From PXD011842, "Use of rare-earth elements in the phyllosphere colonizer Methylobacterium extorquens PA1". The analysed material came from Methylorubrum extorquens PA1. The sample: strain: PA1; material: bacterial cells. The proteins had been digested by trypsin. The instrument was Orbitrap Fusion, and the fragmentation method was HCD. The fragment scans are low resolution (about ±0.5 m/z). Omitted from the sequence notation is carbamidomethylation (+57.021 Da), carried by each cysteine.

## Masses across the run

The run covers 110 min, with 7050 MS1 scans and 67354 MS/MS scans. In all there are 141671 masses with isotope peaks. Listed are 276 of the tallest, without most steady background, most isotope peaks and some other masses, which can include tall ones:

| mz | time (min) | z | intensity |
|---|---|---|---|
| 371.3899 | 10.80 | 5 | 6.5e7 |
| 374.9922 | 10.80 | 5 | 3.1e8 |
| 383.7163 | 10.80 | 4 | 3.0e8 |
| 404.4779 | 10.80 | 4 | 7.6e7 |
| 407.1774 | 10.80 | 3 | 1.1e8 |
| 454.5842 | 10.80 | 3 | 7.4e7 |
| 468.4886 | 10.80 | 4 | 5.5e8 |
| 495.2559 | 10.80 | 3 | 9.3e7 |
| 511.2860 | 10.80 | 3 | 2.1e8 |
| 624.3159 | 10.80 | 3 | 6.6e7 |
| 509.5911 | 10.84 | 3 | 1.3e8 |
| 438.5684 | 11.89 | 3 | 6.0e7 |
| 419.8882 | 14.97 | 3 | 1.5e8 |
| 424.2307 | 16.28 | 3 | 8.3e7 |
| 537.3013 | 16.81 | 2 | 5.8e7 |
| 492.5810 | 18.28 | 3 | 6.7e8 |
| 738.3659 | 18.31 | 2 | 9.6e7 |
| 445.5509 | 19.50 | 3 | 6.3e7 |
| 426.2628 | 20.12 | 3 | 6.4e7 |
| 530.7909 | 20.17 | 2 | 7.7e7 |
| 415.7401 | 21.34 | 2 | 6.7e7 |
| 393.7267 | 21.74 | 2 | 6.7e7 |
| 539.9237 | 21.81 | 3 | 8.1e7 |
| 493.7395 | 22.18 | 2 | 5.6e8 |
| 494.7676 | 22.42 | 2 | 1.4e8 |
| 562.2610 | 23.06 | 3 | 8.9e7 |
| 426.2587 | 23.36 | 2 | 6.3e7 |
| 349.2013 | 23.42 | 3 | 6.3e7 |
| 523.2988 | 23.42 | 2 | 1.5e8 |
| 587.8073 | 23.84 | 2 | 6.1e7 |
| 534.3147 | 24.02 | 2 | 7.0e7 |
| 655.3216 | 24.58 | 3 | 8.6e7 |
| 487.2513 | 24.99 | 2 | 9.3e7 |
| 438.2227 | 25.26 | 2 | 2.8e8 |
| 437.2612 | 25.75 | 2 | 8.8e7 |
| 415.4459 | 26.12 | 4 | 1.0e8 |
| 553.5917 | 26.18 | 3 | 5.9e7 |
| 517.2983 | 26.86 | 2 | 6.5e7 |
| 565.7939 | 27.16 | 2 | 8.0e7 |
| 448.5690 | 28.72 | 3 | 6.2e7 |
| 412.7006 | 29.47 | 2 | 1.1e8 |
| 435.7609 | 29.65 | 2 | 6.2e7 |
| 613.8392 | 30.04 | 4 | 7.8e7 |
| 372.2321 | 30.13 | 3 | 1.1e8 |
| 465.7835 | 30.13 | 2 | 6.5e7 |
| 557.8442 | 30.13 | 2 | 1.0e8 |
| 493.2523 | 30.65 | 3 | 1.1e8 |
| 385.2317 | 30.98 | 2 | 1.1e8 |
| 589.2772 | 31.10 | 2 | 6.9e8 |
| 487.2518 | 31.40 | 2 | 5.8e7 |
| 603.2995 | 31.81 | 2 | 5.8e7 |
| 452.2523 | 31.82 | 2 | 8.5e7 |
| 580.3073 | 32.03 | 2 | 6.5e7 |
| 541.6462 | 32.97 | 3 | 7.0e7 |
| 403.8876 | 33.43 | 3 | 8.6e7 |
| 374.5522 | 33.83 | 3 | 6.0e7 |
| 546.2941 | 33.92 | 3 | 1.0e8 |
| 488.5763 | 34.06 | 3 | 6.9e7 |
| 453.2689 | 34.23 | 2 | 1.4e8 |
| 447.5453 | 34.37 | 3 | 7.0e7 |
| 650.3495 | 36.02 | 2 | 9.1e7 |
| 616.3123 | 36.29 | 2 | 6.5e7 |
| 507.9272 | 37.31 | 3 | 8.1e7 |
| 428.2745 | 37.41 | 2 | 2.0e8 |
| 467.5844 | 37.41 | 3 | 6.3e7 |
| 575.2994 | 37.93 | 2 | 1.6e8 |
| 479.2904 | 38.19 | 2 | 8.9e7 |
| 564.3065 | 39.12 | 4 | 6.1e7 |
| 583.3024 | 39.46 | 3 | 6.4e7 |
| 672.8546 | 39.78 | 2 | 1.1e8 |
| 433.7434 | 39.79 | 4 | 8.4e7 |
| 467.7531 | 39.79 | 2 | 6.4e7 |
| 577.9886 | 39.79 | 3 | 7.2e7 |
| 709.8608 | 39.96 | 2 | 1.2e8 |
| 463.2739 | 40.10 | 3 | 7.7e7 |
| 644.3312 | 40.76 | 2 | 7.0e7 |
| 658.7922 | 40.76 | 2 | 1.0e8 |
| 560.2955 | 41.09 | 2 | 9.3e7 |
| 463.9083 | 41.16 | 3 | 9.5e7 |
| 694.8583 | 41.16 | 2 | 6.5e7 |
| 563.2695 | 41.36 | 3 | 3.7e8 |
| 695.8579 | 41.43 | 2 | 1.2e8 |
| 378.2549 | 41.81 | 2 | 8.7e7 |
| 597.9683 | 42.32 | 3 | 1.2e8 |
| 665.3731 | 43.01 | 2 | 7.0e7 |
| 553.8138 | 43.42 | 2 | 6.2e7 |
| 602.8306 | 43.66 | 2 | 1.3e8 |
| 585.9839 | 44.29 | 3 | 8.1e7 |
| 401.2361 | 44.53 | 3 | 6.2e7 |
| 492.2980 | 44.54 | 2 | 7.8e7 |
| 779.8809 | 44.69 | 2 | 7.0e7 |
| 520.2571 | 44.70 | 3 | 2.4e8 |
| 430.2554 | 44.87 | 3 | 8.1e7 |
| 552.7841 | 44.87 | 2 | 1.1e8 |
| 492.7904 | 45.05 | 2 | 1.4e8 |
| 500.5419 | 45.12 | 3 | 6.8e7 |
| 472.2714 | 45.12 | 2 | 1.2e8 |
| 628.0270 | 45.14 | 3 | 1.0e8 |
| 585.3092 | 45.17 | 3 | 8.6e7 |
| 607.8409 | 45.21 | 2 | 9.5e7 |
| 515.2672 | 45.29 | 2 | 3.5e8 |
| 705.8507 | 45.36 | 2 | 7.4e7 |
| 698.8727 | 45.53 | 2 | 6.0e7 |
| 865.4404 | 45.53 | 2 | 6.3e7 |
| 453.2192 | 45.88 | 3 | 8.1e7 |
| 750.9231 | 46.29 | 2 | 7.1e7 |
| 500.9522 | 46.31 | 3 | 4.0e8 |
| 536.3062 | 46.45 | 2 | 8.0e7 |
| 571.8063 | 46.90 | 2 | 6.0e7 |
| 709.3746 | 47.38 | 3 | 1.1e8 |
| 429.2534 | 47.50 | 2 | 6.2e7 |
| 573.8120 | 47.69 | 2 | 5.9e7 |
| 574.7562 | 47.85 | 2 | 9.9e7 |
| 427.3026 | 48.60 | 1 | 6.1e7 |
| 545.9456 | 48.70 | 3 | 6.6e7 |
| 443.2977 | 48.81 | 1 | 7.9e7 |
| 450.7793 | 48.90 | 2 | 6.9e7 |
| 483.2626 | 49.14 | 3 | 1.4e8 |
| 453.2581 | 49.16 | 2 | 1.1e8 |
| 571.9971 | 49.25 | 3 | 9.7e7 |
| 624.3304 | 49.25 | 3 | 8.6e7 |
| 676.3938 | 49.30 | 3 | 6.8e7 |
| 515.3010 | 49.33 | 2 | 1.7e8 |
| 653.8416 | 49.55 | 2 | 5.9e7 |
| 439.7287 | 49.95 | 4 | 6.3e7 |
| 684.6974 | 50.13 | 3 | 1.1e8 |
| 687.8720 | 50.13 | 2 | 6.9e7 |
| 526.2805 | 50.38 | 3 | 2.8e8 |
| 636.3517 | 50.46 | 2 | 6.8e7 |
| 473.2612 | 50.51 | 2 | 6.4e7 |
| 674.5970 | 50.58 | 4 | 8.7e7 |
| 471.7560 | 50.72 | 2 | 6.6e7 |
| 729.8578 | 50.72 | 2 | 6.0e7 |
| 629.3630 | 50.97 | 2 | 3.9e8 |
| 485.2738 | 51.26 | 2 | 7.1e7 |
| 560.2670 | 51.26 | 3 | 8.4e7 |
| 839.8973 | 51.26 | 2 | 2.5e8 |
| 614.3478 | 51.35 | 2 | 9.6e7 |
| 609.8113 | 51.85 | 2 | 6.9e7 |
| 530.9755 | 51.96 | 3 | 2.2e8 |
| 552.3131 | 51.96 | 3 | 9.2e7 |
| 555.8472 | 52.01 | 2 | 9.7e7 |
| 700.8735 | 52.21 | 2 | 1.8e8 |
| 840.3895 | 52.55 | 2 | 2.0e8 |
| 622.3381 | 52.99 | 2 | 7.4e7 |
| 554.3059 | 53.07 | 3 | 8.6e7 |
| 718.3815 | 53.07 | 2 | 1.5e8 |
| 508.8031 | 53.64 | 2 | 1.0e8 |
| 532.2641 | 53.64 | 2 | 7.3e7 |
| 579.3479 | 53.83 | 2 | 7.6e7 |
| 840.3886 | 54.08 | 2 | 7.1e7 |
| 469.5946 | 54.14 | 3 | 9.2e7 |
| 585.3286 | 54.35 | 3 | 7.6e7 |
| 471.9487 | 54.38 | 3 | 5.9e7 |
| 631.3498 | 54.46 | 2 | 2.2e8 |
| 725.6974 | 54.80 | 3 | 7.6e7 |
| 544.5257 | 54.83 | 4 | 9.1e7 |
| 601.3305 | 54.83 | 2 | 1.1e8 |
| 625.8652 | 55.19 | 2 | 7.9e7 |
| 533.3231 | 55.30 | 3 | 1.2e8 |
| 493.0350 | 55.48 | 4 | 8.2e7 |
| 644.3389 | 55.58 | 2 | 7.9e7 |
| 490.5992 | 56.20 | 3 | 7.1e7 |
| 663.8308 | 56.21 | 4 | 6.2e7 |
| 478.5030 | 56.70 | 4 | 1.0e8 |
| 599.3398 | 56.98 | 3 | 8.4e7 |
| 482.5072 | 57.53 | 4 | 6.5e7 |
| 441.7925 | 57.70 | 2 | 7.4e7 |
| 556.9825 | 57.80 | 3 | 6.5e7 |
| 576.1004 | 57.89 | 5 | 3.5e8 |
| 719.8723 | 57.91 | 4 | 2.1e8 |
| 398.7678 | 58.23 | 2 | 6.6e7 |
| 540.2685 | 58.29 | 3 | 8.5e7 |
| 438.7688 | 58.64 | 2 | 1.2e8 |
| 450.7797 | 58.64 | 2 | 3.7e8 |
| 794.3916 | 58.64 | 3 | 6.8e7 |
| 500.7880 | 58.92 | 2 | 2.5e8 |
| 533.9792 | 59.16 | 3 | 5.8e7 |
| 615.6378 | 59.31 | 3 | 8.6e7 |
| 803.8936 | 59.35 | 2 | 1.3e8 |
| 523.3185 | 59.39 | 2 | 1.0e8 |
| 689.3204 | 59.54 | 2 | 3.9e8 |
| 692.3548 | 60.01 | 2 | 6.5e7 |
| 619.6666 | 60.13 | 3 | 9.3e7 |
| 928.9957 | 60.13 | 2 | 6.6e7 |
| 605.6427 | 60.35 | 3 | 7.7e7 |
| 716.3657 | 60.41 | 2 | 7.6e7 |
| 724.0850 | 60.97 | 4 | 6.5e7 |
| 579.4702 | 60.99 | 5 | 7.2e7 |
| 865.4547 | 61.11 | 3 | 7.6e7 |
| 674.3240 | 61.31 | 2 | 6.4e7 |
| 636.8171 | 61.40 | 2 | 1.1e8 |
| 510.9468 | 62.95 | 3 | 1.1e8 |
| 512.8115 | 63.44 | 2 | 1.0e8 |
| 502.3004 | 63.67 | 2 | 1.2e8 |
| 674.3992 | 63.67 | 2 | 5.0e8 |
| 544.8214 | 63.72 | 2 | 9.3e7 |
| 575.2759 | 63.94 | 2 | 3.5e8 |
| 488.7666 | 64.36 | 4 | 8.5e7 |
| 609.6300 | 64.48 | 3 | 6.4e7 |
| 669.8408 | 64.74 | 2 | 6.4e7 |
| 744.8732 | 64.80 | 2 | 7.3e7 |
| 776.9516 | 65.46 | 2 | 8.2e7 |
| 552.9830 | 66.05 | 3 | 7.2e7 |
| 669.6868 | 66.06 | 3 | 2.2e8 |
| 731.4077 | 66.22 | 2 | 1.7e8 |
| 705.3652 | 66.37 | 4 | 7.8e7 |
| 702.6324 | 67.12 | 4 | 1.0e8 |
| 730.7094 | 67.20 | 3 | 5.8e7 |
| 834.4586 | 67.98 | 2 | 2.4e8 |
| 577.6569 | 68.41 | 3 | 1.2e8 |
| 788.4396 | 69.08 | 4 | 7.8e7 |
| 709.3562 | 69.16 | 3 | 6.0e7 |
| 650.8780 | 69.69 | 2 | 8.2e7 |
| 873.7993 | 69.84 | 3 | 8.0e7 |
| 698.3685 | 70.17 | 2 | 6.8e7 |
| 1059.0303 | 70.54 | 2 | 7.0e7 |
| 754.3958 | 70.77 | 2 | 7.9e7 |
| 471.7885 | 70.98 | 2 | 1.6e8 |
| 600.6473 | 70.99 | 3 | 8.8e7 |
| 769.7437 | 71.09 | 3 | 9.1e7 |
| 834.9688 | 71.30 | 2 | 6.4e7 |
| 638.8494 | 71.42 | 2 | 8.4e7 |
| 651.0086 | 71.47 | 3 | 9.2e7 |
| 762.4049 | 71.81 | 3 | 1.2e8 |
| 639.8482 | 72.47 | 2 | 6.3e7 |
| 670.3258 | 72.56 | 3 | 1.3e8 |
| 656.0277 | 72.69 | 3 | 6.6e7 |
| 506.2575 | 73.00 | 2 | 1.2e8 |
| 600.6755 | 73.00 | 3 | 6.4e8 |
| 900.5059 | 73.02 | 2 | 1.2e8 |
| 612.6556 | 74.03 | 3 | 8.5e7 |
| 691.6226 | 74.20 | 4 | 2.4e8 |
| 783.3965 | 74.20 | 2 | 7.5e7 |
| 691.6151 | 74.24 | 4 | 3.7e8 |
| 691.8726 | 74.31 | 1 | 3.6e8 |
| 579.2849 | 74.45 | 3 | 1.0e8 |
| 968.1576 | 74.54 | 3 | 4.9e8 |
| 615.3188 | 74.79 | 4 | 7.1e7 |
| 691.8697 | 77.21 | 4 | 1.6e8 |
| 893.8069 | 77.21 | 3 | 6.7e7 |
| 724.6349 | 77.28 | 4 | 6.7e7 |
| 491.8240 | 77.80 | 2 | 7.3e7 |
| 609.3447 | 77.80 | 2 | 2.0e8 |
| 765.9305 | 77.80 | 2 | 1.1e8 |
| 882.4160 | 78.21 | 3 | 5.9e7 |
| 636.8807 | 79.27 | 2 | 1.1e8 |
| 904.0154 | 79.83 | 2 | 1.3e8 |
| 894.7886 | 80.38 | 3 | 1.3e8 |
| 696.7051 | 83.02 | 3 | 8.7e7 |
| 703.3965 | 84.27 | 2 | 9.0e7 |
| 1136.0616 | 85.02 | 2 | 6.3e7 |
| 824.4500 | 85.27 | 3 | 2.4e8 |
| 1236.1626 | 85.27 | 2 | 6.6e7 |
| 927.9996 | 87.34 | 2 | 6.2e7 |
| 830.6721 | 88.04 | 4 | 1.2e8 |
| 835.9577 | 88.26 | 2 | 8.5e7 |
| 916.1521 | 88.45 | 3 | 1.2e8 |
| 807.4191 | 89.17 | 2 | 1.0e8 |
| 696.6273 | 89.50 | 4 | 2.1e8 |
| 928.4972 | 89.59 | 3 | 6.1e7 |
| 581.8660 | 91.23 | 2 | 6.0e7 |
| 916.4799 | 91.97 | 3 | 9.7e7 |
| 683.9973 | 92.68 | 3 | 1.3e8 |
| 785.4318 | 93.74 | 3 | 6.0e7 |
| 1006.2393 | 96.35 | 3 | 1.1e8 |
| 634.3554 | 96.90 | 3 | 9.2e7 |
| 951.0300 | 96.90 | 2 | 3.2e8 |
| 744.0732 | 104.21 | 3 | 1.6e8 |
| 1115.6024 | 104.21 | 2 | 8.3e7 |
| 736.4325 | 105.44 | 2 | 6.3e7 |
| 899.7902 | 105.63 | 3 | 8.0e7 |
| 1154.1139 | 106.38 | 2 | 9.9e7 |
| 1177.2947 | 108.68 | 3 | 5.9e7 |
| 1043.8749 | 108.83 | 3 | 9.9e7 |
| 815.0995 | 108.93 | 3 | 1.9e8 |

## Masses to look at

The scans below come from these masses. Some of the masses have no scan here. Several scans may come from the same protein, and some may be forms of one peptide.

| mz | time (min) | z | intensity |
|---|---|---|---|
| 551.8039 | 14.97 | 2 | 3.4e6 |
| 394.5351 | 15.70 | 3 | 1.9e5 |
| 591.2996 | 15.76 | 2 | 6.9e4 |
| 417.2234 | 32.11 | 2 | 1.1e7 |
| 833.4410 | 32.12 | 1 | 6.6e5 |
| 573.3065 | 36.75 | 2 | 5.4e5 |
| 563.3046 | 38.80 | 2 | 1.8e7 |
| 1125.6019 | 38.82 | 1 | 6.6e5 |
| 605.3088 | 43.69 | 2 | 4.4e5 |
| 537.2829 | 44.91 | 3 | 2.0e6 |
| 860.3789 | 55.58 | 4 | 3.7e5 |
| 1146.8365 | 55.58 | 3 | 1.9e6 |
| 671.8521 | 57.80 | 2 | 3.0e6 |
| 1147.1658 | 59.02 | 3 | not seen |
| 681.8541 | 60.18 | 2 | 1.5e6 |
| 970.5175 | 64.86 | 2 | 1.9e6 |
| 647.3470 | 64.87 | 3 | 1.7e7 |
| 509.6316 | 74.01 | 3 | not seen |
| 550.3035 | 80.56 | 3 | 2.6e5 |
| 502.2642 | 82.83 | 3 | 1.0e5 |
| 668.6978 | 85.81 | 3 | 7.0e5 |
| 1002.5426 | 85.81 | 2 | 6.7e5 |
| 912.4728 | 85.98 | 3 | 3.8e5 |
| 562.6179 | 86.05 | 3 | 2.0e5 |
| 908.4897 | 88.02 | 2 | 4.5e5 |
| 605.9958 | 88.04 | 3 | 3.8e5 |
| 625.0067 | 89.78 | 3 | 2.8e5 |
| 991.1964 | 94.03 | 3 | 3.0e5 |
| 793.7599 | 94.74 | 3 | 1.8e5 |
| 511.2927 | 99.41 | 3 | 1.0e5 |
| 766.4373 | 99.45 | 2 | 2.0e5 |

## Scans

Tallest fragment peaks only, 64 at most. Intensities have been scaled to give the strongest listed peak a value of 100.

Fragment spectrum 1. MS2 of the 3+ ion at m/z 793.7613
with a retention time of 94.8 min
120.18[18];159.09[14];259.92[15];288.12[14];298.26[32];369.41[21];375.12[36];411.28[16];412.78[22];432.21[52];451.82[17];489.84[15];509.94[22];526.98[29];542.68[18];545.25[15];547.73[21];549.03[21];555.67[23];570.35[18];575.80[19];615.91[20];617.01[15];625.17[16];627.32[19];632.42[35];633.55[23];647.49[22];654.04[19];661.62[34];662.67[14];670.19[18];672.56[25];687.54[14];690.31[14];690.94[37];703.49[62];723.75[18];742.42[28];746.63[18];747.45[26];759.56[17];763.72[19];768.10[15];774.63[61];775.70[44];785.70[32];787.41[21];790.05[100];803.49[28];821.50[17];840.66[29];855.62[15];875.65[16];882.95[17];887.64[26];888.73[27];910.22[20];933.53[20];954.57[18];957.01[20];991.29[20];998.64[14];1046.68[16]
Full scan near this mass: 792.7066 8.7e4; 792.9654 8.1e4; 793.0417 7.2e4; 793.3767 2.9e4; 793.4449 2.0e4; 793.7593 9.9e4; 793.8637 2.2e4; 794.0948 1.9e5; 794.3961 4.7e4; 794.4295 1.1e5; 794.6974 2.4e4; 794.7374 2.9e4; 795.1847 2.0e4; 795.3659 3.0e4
Peak assignments: 375.12: y3 +LSR, 432.21: y4 +G, 545.25: y5 +L, 632.42: y6 +S, 703.49: y7 +A, 774.63: y8 +A, 887.64: y9 +L, 954.57: b10, 661.62: b14(2+), 690.31: b15(2+) +G, 803.49: b17(2+) +LL
Top candidate: GADTGRPDLAPEAAGLLAASLGLSR (probable)

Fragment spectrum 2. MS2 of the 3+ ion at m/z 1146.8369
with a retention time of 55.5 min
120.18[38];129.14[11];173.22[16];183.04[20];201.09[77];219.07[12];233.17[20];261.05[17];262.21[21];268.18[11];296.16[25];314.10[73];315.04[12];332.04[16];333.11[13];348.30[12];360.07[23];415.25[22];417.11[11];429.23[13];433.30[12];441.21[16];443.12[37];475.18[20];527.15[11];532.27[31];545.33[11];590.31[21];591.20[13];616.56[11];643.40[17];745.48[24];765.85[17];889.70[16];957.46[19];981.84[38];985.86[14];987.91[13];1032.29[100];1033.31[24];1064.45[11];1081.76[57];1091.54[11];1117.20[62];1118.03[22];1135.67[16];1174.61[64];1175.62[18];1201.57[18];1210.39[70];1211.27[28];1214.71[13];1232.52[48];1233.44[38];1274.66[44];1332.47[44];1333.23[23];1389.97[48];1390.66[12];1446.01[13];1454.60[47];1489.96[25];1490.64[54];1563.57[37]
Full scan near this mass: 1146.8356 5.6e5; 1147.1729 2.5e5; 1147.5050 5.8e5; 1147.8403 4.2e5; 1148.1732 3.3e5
Peak assignments: 262.21: y2 +DK, 475.18: y5 +AAA, 1232.52: y12, 745.48: y14(2+) +EK, 981.84: y20(2+), 1032.29: y21(2+) +T, 1081.76: y22(2+) +V, 1117.20: y23(2+) +A, 1174.61: y24(2+) +D, 1210.39: y25(2+) +A, 1274.66: y26(2+) +E, 1332.47: y27(2+) +D, 1389.97: y28(2+) +D, 1454.60: y29(2+) +E, 1489.96: y30(2+) +A, 1563.57: y31(2+) +F, 201.09: b2 +EA, 314.10: b3 +L, 532.27: b5 +FA, 1091.54: b10, 129.14: y1-H2O, 183.04: b2-H2O, 296.16: b3-H2O, 643.40: b6-H2O, 120.18: imm. F, 1233.44: y12 13C
Top candidate: EALFAEDDEADAVTGGAATDEKPSESNNEAAADK (confident)

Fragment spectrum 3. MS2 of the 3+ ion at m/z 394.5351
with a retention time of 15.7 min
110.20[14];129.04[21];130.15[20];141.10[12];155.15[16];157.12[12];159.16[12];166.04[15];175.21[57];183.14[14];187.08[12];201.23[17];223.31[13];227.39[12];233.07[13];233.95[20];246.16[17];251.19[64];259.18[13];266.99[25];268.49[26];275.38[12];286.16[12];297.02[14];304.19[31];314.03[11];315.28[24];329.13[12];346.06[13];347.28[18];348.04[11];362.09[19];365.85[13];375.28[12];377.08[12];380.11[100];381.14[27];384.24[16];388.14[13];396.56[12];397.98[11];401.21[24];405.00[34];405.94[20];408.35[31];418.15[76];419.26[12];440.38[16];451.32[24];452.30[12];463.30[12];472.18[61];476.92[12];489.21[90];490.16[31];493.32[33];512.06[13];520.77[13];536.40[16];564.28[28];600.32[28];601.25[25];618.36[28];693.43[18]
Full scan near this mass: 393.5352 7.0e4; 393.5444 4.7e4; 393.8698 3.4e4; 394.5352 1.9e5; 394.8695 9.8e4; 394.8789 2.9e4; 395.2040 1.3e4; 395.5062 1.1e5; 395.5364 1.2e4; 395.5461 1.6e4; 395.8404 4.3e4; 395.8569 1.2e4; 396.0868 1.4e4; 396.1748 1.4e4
Peak assignments: 175.21: y1 +R, 304.19: y2 +E, 418.15: y3 +N, 489.21: y4 +A, 618.36: y5 +E, 251.19: b2 +LH, 380.11: b3 +E, 493.32: b4 +L, 564.28: b5 +A, 693.43: b6 +E, 347.28: b6(2+), 110.20: imm. H, 381.14: b3 13C, 419.26: y3 13C, 490.16: y4 13C
Top candidate: LHELAEANER (confident)

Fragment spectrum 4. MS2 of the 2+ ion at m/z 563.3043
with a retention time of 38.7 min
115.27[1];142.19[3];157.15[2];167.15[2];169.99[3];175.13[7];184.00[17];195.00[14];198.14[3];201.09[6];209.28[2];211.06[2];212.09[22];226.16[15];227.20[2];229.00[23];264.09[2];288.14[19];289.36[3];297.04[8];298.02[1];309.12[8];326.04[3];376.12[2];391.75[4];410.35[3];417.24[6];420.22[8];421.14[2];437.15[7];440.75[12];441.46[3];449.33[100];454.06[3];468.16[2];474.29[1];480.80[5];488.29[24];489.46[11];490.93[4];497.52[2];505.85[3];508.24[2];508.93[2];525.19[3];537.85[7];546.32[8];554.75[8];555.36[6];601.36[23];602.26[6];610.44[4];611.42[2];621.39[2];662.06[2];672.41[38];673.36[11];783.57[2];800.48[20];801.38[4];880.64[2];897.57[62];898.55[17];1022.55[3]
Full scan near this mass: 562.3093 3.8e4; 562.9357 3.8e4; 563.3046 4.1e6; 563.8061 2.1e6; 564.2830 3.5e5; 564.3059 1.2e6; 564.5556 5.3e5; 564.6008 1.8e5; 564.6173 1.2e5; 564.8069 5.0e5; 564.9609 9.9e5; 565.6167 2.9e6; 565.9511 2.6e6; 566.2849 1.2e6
Peak assignments: 175.13: y1 +R, 288.14: y2 +L, 417.24: y3 +E, 488.29: y4 +A, 601.36: y5 +L, 672.41: y6 +A, 800.48: y7 +Q, 897.57: y8 +P, 449.33: y8(2+), 229.00: b2 +NN, 326.04: b3 +P, 454.06: b4 +Q, 525.19: b5 +A, 157.15: y1-H2O, 211.06: b2-H2O, 212.09: b2-NH3, 309.12: b3-NH3, 437.15: b4-NH3, 508.24: b5-NH3, 621.39: b6-NH3, 201.09: a2, 602.26: y5 13C, 673.36: y6 13C, 801.38: y7 13C, 898.55: y8 13C
Top candidate: NNPQALAELR (confident)

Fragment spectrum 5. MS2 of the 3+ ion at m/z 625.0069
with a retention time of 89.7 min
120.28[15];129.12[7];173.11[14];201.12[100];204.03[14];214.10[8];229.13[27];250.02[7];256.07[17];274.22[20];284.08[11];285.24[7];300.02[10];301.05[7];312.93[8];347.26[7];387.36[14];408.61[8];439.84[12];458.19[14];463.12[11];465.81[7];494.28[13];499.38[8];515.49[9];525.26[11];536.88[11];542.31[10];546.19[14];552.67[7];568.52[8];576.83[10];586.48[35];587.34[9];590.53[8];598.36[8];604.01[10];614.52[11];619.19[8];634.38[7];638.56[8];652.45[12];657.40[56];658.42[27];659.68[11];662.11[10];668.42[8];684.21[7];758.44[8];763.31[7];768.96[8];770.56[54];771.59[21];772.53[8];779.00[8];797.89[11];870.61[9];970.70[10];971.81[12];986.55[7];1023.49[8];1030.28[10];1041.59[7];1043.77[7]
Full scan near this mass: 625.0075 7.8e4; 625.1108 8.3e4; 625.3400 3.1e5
Peak assignments: no ion series assigned
Top candidate: no confident match

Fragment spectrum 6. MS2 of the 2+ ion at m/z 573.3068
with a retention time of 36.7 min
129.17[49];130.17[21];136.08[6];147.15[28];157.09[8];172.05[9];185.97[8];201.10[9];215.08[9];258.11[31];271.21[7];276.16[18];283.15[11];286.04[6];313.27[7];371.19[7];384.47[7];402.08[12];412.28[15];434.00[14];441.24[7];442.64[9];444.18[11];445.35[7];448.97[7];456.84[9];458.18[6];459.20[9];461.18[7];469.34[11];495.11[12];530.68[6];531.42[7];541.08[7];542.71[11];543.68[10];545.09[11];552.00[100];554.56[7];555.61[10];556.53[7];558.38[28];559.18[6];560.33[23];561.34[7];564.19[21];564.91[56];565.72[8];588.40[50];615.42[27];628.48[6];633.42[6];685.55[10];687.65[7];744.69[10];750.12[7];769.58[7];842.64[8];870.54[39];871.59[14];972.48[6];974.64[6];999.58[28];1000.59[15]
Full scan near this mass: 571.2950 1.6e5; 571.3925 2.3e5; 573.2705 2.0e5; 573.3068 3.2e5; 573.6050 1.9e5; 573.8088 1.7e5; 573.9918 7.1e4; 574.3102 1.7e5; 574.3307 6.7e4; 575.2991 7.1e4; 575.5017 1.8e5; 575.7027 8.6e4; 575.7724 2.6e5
Peak assignments: 147.15: y1 +K, 276.16: y2 +E, 461.18: y4 +GQ, 558.38: y5 +P, 157.09: b1 +[Carbamyl]-I, 313.27: b2 +R, 441.24: b3 +Q, 588.40: b4 +F, 685.55: b5 +P, 870.54: b7 +GQ, 999.58: b8 +E, 972.48: y8-NH3, 129.17: a1, 564.19: precursor-H2O(2+), 559.18: y5 13C, 871.59: b7 13C, 1000.59: b8 13C
Top candidate: [Carbamyl]-IRQFPGQEK (likely)

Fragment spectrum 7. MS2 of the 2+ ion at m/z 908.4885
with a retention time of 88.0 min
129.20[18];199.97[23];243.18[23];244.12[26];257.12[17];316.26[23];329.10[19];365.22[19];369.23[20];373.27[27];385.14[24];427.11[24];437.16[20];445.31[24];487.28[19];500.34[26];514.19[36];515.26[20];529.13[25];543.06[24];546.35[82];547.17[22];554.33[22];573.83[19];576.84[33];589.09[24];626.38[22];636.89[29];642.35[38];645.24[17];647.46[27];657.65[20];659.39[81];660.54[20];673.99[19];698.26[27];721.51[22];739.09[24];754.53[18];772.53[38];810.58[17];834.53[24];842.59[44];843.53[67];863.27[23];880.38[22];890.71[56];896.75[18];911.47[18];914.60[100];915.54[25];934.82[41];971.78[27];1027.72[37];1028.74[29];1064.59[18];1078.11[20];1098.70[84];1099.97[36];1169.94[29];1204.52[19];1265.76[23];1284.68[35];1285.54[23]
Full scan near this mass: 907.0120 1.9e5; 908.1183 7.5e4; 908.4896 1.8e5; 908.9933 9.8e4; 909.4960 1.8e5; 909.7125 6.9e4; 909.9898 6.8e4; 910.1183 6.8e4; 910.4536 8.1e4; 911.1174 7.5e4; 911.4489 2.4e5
Peak assignments: 445.31: y4, 546.35: y5 +T, 659.39: y6 +I, 772.53: y7 +L, 843.53: y8 +A, 914.60: y9 +A, 1027.72: y10 +L, 1098.70: y11 +A, 1284.68: y13 +DA, 647.46: b7, 754.53: y7-H2O, 514.19: y10(2+) or b6-H2O, 547.17: y5 13C, 660.54: y6 13C, 915.54: y9 13C, 1028.74: y10 13C, 1285.54: y13 13C
Top candidate: FAAGGQDAALAALITQAAR (confident)

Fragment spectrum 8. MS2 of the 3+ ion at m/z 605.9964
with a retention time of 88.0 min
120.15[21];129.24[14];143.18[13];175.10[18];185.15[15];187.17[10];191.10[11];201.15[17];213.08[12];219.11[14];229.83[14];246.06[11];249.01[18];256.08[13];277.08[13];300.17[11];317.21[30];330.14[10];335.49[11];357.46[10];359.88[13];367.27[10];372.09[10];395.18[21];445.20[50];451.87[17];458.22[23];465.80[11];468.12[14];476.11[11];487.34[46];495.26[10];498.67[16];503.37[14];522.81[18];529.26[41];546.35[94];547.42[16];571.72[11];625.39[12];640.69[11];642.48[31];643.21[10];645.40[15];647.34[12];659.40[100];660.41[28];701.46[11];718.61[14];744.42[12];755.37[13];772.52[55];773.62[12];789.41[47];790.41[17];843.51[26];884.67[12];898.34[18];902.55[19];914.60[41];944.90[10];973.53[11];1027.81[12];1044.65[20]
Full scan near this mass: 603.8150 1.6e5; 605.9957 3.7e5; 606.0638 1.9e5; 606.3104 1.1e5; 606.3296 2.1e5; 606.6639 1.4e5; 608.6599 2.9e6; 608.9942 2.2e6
Same neutral mass as scan 7, in a different charge state and at about the same time. The peaks in common include scan 7's b7, y4, y5, y6, y7, y8, y9 and y10.
Peak assignments: 175.10: y1 +R, 246.06: y2 +A, 317.21: y3 +A, 445.20: y4 +Q, 546.35: y5 +T, 659.40: y6 +I, 772.52: y7 +L, 843.51: y8 +A, 914.60: y9 +A, 1027.81: y10 +L, 643.21: y13(2+) +DAA, 219.11: b2 +FA, 647.34: b7, 789.41: b9 +AA, 395.18: b9(2+), 902.55: b10 +L, 451.87: b10(2+), 973.53: b11 +A, 487.34: b11(2+), 1044.65: b12 +A, 522.81: b12(2+), 300.17: y3-NH3, 201.15: b2-H2O, 191.10: a2, 120.15: imm. F, 547.42: y5 13C, 660.41: y6 13C, 773.62: y7 13C, 790.41: b9 13C
Top candidate: FAAGGQDAALAALITQAAR (confident)

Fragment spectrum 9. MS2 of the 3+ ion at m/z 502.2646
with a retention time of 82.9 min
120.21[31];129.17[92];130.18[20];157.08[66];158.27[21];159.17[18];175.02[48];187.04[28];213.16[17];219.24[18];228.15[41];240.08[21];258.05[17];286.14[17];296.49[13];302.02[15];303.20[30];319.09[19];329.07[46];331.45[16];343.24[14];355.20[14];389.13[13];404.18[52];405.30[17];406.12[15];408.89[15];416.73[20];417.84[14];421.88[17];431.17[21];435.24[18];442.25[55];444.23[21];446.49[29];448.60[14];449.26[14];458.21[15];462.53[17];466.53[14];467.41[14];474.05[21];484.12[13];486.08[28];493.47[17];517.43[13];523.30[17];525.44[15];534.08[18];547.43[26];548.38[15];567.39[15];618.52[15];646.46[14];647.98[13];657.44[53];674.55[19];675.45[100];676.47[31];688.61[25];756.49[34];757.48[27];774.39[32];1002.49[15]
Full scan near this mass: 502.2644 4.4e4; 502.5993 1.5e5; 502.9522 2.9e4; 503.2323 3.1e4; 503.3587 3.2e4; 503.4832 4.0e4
Peak assignments: 175.02: y1 +R, 303.20: y3 +GA, 404.18: y4 +T, 517.43: y5 +L, 675.45: y7 +GT, 774.39: y8 +V, 157.08: b2 +GV, 228.15: b3 +A, 286.14: y3-NH3, 1002.49: y10-H2O, 435.24: b10-H2O(2+), 129.17: a2, 444.23: b10(2+) or y9-H2O(2+), 405.30: y4 13C, 676.47: y7 13C
Top candidate: GVASVADMVGTLTGAR (confident)

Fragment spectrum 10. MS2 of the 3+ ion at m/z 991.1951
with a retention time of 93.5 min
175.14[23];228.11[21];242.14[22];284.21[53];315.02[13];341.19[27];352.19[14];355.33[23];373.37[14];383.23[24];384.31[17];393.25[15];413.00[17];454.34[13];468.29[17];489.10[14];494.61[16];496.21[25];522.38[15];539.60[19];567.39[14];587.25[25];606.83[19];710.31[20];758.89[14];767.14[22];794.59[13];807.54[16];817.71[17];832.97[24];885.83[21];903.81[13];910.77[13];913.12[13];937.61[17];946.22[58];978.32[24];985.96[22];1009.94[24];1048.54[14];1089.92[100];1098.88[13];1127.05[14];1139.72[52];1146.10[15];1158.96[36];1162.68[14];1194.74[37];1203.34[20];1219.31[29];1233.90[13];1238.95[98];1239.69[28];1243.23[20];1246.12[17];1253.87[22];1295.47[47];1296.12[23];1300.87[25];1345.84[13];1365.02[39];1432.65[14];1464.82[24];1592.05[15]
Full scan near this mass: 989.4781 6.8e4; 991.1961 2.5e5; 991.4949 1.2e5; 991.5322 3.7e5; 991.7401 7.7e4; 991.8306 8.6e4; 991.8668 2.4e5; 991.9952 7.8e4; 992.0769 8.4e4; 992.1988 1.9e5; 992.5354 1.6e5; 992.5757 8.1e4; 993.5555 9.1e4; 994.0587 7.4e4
Peak assignments: 175.14: y1 +R, 393.25: y3 +FA, 1162.68: y10, 910.77: y16(2+), 946.22: y17(2+) +A, 1089.92: y20(2+) +GET, 1203.34: y22(2+) +QV, 1238.95: y23(2+) +A, 1295.47: y24(2+) +L, 284.21: b3 +LGL, 383.23: b4 +V, 496.21: b5 +L, 567.39: b6 +A, 794.59: b8 +QV, 1233.90: b24(2+), 228.11: y2-H2O, 1239.69: a13
Top candidate: LGLVLAQVGETADIKVSDDEVNQALFAR (probable)

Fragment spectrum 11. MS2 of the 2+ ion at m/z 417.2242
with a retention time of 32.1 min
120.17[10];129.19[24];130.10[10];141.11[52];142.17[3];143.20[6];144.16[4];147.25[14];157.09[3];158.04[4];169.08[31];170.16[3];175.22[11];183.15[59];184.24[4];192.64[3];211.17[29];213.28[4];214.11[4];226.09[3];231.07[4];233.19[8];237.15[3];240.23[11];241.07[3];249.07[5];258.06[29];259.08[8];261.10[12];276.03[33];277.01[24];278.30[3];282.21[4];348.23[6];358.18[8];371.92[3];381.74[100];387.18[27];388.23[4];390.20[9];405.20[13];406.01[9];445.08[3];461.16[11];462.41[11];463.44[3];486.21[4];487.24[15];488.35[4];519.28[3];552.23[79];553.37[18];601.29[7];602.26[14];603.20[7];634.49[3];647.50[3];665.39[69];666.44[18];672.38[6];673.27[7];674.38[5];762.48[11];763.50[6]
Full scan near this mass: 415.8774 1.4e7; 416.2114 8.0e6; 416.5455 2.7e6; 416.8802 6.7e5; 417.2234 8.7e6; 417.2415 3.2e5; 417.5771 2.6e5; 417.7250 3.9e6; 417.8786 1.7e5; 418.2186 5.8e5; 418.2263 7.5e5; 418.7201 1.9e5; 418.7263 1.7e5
Peak assignments: 147.25: y1 +K, 276.03: y2 +E, 405.20: y3 +E, 552.23: y4 +F, 665.39: y5 +L, 762.48: y6 +P, 381.74: y6(2+), 169.08: b2 +AP, 282.21: b3 +L, 129.19: y1-H2O, 258.06: y2-H2O, 387.18: y3-H2O, 141.11: a2, 120.17: imm. F, 553.37: y4 13C, 666.44: y5 13C, 763.50: y6 13C
Top candidate: APLFEEK (confident)

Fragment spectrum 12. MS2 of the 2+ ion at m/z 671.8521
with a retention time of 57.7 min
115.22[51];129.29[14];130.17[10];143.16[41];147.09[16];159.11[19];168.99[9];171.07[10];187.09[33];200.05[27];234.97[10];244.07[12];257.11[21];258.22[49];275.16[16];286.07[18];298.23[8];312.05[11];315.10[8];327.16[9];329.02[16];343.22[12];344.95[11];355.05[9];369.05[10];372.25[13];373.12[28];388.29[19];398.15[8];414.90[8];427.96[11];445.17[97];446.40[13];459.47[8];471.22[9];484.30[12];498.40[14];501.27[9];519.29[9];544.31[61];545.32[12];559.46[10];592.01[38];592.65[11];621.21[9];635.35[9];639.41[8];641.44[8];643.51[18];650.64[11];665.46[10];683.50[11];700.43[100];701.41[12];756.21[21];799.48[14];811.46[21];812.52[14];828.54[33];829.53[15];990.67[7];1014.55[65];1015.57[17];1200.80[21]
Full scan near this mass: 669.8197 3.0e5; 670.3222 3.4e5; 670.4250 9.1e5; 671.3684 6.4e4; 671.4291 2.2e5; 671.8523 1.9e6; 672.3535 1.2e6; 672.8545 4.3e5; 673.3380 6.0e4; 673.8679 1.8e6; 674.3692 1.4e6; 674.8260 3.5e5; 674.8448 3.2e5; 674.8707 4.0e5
Peak assignments: no ion series assigned
Top candidate: no peptide assigned

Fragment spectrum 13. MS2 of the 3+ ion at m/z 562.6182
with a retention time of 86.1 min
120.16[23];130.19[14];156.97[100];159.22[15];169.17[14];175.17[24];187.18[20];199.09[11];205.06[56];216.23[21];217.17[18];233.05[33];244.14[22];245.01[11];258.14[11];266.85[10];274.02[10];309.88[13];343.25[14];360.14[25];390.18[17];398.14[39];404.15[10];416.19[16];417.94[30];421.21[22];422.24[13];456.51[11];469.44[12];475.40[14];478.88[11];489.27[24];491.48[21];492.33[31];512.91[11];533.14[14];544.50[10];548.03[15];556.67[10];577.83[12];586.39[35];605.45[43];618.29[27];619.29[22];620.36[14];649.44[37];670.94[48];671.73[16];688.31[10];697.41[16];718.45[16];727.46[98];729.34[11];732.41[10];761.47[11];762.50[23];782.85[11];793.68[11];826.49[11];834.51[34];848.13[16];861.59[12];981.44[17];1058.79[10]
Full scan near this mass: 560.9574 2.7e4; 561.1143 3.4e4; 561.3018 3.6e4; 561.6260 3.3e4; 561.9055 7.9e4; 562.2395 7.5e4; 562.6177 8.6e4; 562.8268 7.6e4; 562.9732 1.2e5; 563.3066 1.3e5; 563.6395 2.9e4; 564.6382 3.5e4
Peak assignments: 244.14: y2 +PK, 398.14: y4 +PG, 469.44: y5 +A, 697.41: y7 +EV, 834.51: y8 +H, 981.44: y9 +F, 491.48: y9(2+), 548.03: y10(2+) +L, 605.45: y11(2+) +D, 404.15: y11(3+), 670.94: y12(2+) +M, 727.46: y13(2+) +L, 233.05: b2 +TM, 761.47: b14-H2O(2+), 205.06: a2, 417.94: y8(2+) or b7-H2O(2+), 556.67: precursor-H2O(3+), 120.16: imm. F
Top candidate: TMLMDLFHEVAPGPK (confident)

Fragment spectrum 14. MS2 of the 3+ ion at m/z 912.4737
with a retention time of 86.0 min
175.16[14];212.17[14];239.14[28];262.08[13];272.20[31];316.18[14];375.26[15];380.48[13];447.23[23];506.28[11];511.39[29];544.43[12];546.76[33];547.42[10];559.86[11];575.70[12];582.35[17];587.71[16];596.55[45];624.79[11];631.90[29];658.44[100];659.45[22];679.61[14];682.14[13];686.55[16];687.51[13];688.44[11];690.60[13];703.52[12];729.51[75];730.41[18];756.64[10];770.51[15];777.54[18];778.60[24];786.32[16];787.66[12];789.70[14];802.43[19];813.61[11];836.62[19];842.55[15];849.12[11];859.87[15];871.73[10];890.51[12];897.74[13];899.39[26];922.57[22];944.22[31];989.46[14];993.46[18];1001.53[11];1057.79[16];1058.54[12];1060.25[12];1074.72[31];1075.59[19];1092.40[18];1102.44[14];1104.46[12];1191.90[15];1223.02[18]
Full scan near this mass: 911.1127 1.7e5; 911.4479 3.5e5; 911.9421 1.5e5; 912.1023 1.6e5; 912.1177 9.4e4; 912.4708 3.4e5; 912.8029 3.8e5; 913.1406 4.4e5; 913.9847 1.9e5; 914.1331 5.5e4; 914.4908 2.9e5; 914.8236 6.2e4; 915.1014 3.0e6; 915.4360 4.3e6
Peak assignments: 175.16: y1 +R, 262.08: y2 +S, 375.26: y3 +L, 658.44: y6 +PAD, 729.51: y7 +A, 842.55: y8 +I, 1057.79: y11 +GTG, 239.14: b2 +TH, 506.28: b5 +PAV, 922.57: b9, 511.39: b10(2+) +V, 546.76: b11(2+) +A, 596.55: b12(2+) +V, 631.90: b13(2+) +A, 789.70: b16(2+) +ISD, 544.43: y5-NH3, 1074.72: b11-H2O, 679.61: b14-H2O(2+), 659.45: y6 13C, 730.41: y7 13C, 1075.59: b11-H2O 13C
Top candidate: THPAVPGDFVAVAISDTGTGIAPADLSR (confident)

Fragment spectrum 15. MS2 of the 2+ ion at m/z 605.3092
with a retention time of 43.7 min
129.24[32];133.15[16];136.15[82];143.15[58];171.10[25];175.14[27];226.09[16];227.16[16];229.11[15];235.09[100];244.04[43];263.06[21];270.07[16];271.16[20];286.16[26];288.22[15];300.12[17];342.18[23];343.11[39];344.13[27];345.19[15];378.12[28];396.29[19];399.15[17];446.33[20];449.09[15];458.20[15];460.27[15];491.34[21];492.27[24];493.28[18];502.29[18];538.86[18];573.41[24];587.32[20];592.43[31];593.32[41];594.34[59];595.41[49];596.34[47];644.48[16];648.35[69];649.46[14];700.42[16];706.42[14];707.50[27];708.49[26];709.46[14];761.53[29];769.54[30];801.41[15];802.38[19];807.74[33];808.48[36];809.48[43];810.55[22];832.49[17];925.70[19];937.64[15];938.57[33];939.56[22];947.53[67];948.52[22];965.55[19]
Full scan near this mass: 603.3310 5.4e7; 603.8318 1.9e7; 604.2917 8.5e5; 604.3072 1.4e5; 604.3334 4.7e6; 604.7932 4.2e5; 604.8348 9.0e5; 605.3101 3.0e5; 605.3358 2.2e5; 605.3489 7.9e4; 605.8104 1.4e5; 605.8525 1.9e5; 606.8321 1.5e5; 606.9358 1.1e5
Peak assignments: 175.14: y1 +R, 446.33: y4 +TVA, 648.35: y6 +SD, 761.53: y7 +I, 832.49: y8 +A, 947.53: y9 +D, 263.06: b2 +YV, 378.12: b3 +D, 449.09: b4 +A, 229.11: y2-NH3, 235.09: a2, 649.46: y6 13C, 948.52: y9 13C
Top candidate: YVDAISDTVAR (confident)

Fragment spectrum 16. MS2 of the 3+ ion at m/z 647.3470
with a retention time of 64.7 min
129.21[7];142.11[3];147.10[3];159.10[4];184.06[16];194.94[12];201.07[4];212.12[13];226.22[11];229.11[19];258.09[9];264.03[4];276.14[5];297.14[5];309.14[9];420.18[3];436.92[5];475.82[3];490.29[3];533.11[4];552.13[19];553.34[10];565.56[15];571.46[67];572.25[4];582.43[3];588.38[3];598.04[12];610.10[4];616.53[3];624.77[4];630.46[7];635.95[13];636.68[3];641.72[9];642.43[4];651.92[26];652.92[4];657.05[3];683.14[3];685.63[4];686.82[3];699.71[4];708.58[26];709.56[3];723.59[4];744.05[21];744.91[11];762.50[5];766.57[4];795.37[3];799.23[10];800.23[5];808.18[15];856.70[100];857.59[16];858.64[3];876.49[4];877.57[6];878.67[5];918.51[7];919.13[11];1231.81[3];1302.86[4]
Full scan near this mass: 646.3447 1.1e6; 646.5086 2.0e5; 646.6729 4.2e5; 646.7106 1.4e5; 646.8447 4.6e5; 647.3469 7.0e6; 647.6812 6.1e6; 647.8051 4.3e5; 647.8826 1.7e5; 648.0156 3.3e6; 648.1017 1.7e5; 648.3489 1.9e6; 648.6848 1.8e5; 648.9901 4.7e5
Compared with scan 4, this peptide measures about 814.43 Da heavier. Recurring here: scan 4's b2. Shifted by that mass, divided by the ion's charge: that scan's y3 to 1231.81 (y10 here), y4 to 1302.86 (y11 here), y8(2+) to 856.70 (y15(2+) here).
Peak assignments: 147.10: y1 +K, 276.14: y2 +E, 762.50: y6, 1231.81: y10, 616.53: y10(2+), 1302.86: y11 +A, 651.92: y11(2+), 708.58: y12(2+) +L, 744.05: y13(2+) +A, 808.18: y14(2+) +Q, 856.70: y15(2+) +P, 571.46: y15(3+), 229.11: b2 +NN, 258.09: y2-H2O, 212.12: b2-NH3, 309.14: b3-NH3, 201.07: a2, 552.13: y4 or y9(2+), 641.72: precursor-H2O(3+)
Top candidate: NNPQALAELRAPLFEEK (confident)

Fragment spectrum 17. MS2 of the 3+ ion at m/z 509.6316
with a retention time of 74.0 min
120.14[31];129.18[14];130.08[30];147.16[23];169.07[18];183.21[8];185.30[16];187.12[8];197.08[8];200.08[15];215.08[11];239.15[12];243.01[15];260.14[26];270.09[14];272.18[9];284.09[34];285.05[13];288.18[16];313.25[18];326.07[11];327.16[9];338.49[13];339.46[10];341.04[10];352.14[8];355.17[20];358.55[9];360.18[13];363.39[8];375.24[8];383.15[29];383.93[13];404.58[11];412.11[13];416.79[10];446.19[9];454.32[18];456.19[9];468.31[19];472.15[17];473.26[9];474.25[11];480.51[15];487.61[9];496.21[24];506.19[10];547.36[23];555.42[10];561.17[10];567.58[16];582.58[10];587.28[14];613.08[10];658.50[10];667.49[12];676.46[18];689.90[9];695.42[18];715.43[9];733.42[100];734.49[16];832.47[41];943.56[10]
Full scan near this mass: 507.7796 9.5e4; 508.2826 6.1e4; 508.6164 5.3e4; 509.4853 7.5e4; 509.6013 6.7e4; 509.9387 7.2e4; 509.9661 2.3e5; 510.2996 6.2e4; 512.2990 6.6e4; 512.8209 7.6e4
Peak assignments: 147.16: y1 +K, 260.14: y2 +I, 375.24: y3 +D, 446.19: y4 +A, 547.36: y5 +T, 676.46: y6 +E, 733.42: y7 +G, 832.47: y8 +V, 416.79: y8(2+), 284.09: b3 +LGL, 383.15: b4 +V, 695.42: b7 +LAQ, 130.08: y1-NH3, 734.49: y7 13C
Top candidate: LGLVLAQVGETADIK (confident)

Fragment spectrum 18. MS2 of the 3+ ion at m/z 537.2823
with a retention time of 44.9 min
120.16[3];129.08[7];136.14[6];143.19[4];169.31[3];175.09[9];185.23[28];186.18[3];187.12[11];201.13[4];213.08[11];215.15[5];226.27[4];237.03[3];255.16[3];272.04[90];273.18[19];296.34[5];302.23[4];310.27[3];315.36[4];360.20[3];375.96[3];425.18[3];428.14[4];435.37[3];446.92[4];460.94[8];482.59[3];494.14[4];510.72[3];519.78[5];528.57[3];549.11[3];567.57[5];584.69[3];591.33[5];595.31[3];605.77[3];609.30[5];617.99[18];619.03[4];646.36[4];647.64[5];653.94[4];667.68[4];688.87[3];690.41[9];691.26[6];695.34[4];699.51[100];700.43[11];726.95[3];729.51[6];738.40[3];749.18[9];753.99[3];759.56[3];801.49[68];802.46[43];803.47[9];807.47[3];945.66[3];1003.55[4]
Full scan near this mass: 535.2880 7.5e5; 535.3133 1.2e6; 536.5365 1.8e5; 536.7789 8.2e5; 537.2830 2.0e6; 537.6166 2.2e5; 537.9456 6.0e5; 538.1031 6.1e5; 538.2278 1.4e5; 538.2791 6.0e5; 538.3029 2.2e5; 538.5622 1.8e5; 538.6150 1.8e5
Peak assignments: 175.09: y1 +R, 591.33: y4 +RPY, 617.99: y10(2+), 699.51: y11(2+) +Y, 749.18: y12(2+) +V, 213.08: b2 +LV, 360.20: b6(2+), 690.41: y11-H2O(2+), 185.23: a2, 460.94: y11-H2O(3+) or y11-NH3(3+), 136.14: imm. Y
Top candidate: LVYTLENADRPYR (confident)

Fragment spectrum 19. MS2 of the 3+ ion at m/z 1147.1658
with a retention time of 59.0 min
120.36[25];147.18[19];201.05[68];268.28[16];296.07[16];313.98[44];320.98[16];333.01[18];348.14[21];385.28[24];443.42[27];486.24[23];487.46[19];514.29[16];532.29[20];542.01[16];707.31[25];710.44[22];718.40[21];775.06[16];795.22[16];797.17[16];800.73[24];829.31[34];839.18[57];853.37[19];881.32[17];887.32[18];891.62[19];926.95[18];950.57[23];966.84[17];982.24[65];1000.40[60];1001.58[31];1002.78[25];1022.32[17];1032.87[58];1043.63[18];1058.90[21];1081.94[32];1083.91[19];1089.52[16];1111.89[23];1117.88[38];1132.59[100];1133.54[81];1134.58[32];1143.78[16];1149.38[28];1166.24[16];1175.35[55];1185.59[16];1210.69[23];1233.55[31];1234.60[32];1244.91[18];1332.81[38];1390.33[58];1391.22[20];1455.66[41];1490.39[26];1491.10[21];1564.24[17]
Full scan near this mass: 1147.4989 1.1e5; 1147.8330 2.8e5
Against scan 2, this peptide measures about 0.99 Da heavier. Shared peaks include scan 2's b2, b3, b5, y20(2+), y22(2+), y25(2+), y27(2+) and y28(2+).
Peak assignments: 147.18: y1 +K, 333.01: y3 +AD, 718.40: y7, 1233.55: y12, 982.24: y20(2+), 1032.87: y21(2+) +T, 1081.94: y22(2+) +V, 1117.88: y23(2+) +A, 1175.35: y24(2+) +D, 1210.69: y25(2+) +A, 1332.81: y27(2+) +DE, 1390.33: y28(2+) +D, 201.05: b2 +EA, 313.98: b3 +L, 532.29: b5 +FA, 296.07: b3-H2O, 514.29: b5-H2O, 1490.39: y14 or y30(2+)
Top candidate: EALFAEDDEADAVTGGAATDEKPSESN[Deamidated]NEAAADK (likely) or EALFAEDDEADAVTGGAATDEKPSESNN[Deamidated]EAAADK (unlikely)
The site of the modification is ambiguous.

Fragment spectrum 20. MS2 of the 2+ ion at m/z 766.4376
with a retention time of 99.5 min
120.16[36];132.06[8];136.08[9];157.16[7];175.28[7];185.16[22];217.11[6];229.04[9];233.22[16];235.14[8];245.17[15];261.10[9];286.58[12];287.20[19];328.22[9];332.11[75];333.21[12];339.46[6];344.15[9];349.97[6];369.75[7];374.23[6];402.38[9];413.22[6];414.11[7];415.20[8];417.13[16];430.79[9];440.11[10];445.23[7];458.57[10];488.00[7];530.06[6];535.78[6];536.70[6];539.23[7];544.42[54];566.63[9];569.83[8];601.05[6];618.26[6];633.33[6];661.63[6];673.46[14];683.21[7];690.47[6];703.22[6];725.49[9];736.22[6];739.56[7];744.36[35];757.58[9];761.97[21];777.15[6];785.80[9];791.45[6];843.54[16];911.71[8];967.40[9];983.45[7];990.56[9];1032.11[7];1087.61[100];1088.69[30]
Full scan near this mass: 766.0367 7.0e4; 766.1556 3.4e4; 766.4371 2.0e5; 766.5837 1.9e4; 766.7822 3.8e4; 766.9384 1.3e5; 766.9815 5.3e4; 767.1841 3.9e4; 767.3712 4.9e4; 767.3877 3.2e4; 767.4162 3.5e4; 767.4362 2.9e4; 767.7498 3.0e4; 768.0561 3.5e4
Peak assignments: 175.28: y1 +R, 544.42: y4 +LQQ, 673.46: y5 +E, 744.36: y6 +A, 843.54: y7 +V, 990.56: y8 +F, 1087.61: y9 +P, 601.05: y10(2+) +L, 185.16: b2 +AL, 332.11: b3 +F, 445.23: b4 +L, 757.58: precursor-H2O(2+), 120.16: imm. F, 1088.69: y9 13C
Top candidate: ALFLPFVAELQQR (confident)

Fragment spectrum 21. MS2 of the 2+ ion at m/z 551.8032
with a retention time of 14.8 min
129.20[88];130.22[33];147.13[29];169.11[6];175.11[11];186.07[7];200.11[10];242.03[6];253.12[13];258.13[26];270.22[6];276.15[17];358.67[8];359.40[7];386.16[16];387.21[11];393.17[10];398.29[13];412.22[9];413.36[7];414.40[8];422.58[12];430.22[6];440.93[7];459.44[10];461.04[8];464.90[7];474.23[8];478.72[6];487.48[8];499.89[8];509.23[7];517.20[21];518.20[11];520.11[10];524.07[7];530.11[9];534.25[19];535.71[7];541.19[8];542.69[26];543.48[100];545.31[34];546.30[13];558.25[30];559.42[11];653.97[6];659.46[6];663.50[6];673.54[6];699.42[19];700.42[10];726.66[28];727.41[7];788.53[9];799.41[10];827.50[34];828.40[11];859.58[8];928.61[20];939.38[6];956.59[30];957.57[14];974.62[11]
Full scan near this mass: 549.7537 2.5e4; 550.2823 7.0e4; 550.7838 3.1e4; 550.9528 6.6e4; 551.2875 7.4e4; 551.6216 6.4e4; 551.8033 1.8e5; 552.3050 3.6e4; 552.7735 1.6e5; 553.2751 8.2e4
Peak assignments: 147.13: y1 +K, 276.15: y2 +E, 558.25: y5 +PGQ, 270.22: b2 +IR, 398.29: b3 +Q, 545.31: b4 +F, 699.42: b6 +PG, 827.50: b7 +Q, 956.59: b8 +E, 129.20: y1-H2O, 258.13: y2-H2O, 541.19: y5-NH3, 253.12: b2-NH3, 542.69: precursor-H2O(2+), 546.30: b4 13C, 559.42: y5 13C, 700.42: b6 13C, 828.40: b7 13C, 957.57: b8 13C
Top candidate: IRQFPGQEK (confident)

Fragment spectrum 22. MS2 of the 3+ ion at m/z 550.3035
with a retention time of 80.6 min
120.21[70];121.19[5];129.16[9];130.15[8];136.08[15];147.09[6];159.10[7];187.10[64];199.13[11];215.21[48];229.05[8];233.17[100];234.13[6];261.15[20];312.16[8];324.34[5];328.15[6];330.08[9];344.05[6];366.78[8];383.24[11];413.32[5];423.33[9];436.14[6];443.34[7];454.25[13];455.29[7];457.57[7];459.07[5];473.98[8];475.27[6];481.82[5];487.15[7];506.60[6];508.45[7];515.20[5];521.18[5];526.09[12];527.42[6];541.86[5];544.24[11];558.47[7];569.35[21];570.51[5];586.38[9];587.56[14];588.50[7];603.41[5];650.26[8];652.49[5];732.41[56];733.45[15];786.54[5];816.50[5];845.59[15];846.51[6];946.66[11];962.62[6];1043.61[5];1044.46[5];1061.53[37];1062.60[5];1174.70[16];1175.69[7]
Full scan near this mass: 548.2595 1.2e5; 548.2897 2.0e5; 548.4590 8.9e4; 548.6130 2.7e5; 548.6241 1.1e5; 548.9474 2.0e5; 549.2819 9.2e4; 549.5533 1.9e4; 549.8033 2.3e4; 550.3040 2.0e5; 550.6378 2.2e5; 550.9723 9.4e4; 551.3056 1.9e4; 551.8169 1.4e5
Peak assignments: 147.09: y1 +K, 383.24: y3 +HV, 454.25: y4 +A, 569.35: y5 +D, 732.41: y6 +Y, 366.78: y6(2+), 845.59: y7 +L, 423.33: y7(2+), 946.66: y8 +T, 473.98: y8(2+), 1061.53: y9 +D, 1174.70: y10 +I, 261.15: b2 +FI, 475.27: b4 +TL, 129.16: y1-H2O, 786.54: b7-H2O, 233.17: a2, 120.21: imm. F, 136.08: imm. Y, 570.51: y5 13C, 733.45: y6 13C, 846.51: y7 13C, 1175.69: y10 13C
Top candidate: FITLIDTLYDAHVK (confident)

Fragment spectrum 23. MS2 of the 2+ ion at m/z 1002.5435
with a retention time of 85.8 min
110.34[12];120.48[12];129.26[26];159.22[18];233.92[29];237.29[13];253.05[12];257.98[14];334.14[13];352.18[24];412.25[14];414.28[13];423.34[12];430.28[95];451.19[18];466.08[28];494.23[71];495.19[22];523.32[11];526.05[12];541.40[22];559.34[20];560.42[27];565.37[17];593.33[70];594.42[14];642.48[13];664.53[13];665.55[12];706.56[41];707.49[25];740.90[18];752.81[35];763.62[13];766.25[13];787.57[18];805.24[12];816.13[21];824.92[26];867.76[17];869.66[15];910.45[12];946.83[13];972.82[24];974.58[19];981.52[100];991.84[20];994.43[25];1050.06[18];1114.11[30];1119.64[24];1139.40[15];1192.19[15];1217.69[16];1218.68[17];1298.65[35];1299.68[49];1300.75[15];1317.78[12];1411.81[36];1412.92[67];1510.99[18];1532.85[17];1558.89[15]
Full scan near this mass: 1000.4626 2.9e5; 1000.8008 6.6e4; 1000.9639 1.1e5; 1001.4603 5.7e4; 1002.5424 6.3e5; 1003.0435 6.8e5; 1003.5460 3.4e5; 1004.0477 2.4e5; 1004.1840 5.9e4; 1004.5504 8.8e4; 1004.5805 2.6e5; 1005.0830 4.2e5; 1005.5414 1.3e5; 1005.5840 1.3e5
Peak assignments: 430.28: y4, 559.34: y5 +E, 787.57: y7 +VE, 1298.65: y12, 1411.81: y13 +L, 706.56: y13(2+), 1510.99: y14 +V, 494.23: b4, 593.33: b5 +V, 1217.69: b11, 412.25: y4-H2O, 541.40: y5-H2O, 1299.68: b12-NH3, 565.37: a5, 495.19: b4 13C, 594.42: b5 13C, 1300.75: b12-NH3 13C
Top candidate: [Carbamyl]-VVDHVLGQVQVVEEPVSK (probable)

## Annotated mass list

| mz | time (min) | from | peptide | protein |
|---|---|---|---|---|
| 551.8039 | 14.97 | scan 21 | IRQFPGQEK | tig |
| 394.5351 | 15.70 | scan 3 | LHELAEANER | histidine kinase (A0A2N9AKS2) |
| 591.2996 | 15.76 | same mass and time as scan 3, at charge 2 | LHELAEANER | histidine kinase (A0A2N9AKS2) |
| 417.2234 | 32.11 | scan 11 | APLFEEK | tig |
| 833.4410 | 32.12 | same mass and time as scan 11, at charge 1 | APLFEEK | tig |
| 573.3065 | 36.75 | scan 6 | [Carbamyl]-IRQFPGQEK (uncertain) | tig, if the peptide is right |
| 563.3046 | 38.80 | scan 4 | NNPQALAELR | tig |
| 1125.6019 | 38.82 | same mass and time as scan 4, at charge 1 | NNPQALAELR | tig |
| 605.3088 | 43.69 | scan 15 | YVDAISDTVAR | histidine kinase (A0A2N9AKS2) |
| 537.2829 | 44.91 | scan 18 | LVYTLENADRPYR | histidine kinase (A0A2N9AKS2) |
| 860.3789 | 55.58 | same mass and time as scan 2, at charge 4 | EALFAEDDEADAVTGGAATDEKPSESNNEAAADK | tig |
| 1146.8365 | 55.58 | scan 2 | EALFAEDDEADAVTGGAATDEKPSESNNEAAADK | tig |
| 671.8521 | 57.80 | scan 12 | unassigned | - |
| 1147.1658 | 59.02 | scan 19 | EALFAEDDEADAVTGGAATDEKPSESN[Deamidated]NEAAADK (site uncertain) | tig |
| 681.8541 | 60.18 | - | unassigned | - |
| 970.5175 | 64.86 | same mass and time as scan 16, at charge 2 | NNPQALAELRAPLFEEK | tig |
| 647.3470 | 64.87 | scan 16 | NNPQALAELRAPLFEEK | tig |
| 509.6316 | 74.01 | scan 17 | LGLVLAQVGETADIK | tig |
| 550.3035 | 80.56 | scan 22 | FITLIDTLYDAHVK | AFG1 family ATPase (A0AAX3WK54) |
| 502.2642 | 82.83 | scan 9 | GVASVADMVGTLTGAR | histidine kinase (A0A2N9AKS2) |
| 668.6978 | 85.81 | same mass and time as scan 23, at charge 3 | [Carbamyl]-VVDHVLGQVQVVEEPVSK | tig |
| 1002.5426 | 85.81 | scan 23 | [Carbamyl]-VVDHVLGQVQVVEEPVSK | tig |
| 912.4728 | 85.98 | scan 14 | THPAVPGDFVAVAISDTGTGIAPADLSR | histidine kinase (A0A2N9AKS2) |
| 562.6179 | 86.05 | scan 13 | TMLMDLFHEVAPGPK | AFG1 family ATPase (A0AAX3WK54) |
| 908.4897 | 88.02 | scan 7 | FAAGGQDAALAALITQAAR | histidine kinase (A0A2N9AKS2) |
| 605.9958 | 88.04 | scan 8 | FAAGGQDAALAALITQAAR | histidine kinase (A0A2N9AKS2) |
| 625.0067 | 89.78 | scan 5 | unassigned | - |
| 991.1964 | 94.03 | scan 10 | LGLVLAQVGETADIKVSDDEVNQALFAR | tig |
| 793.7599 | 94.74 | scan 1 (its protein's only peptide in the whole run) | GADTGRPDLAPEAAGLLAASLGLSR | Chromate resistance protein (A0AAX3WJI0) (rests on one peptide) |
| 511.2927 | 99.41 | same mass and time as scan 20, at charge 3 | ALFLPFVAELQQR | AFG1 family ATPase (A0AAX3WK54) |
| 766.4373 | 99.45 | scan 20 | ALFLPFVAELQQR | AFG1 family ATPase (A0AAX3WK54) |

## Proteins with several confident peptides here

- Scans 2, 4, 10, 11, 16, 17, 19, 21 and 23: 8 peptides of Trigger factor (tig, A9W5F4, Methylorubrum extorquens). These scans cover residues 363-399 and 407-475 of its 478 residues. Scan 6 may belong here too.
- Scans 3, 7, 8, 9, 14, 15 and 18: 6 peptides of histidine kinase (TK0001_1352, A0A2N9AKS2, Methylorubrum extorquens). These scans cover residues 69-81, 126-144, 193-202, 264-274, 301-316 and 381-408 of its 604 residues.
- Scans 13, 20 and 22: 3 peptides of AFG1 family ATPase (KEC54_04670, A0AAX3WK54, Methylorubrum extorquens). These scans cover residues 94-108, 205-217 and 333-346 of its 404 residues.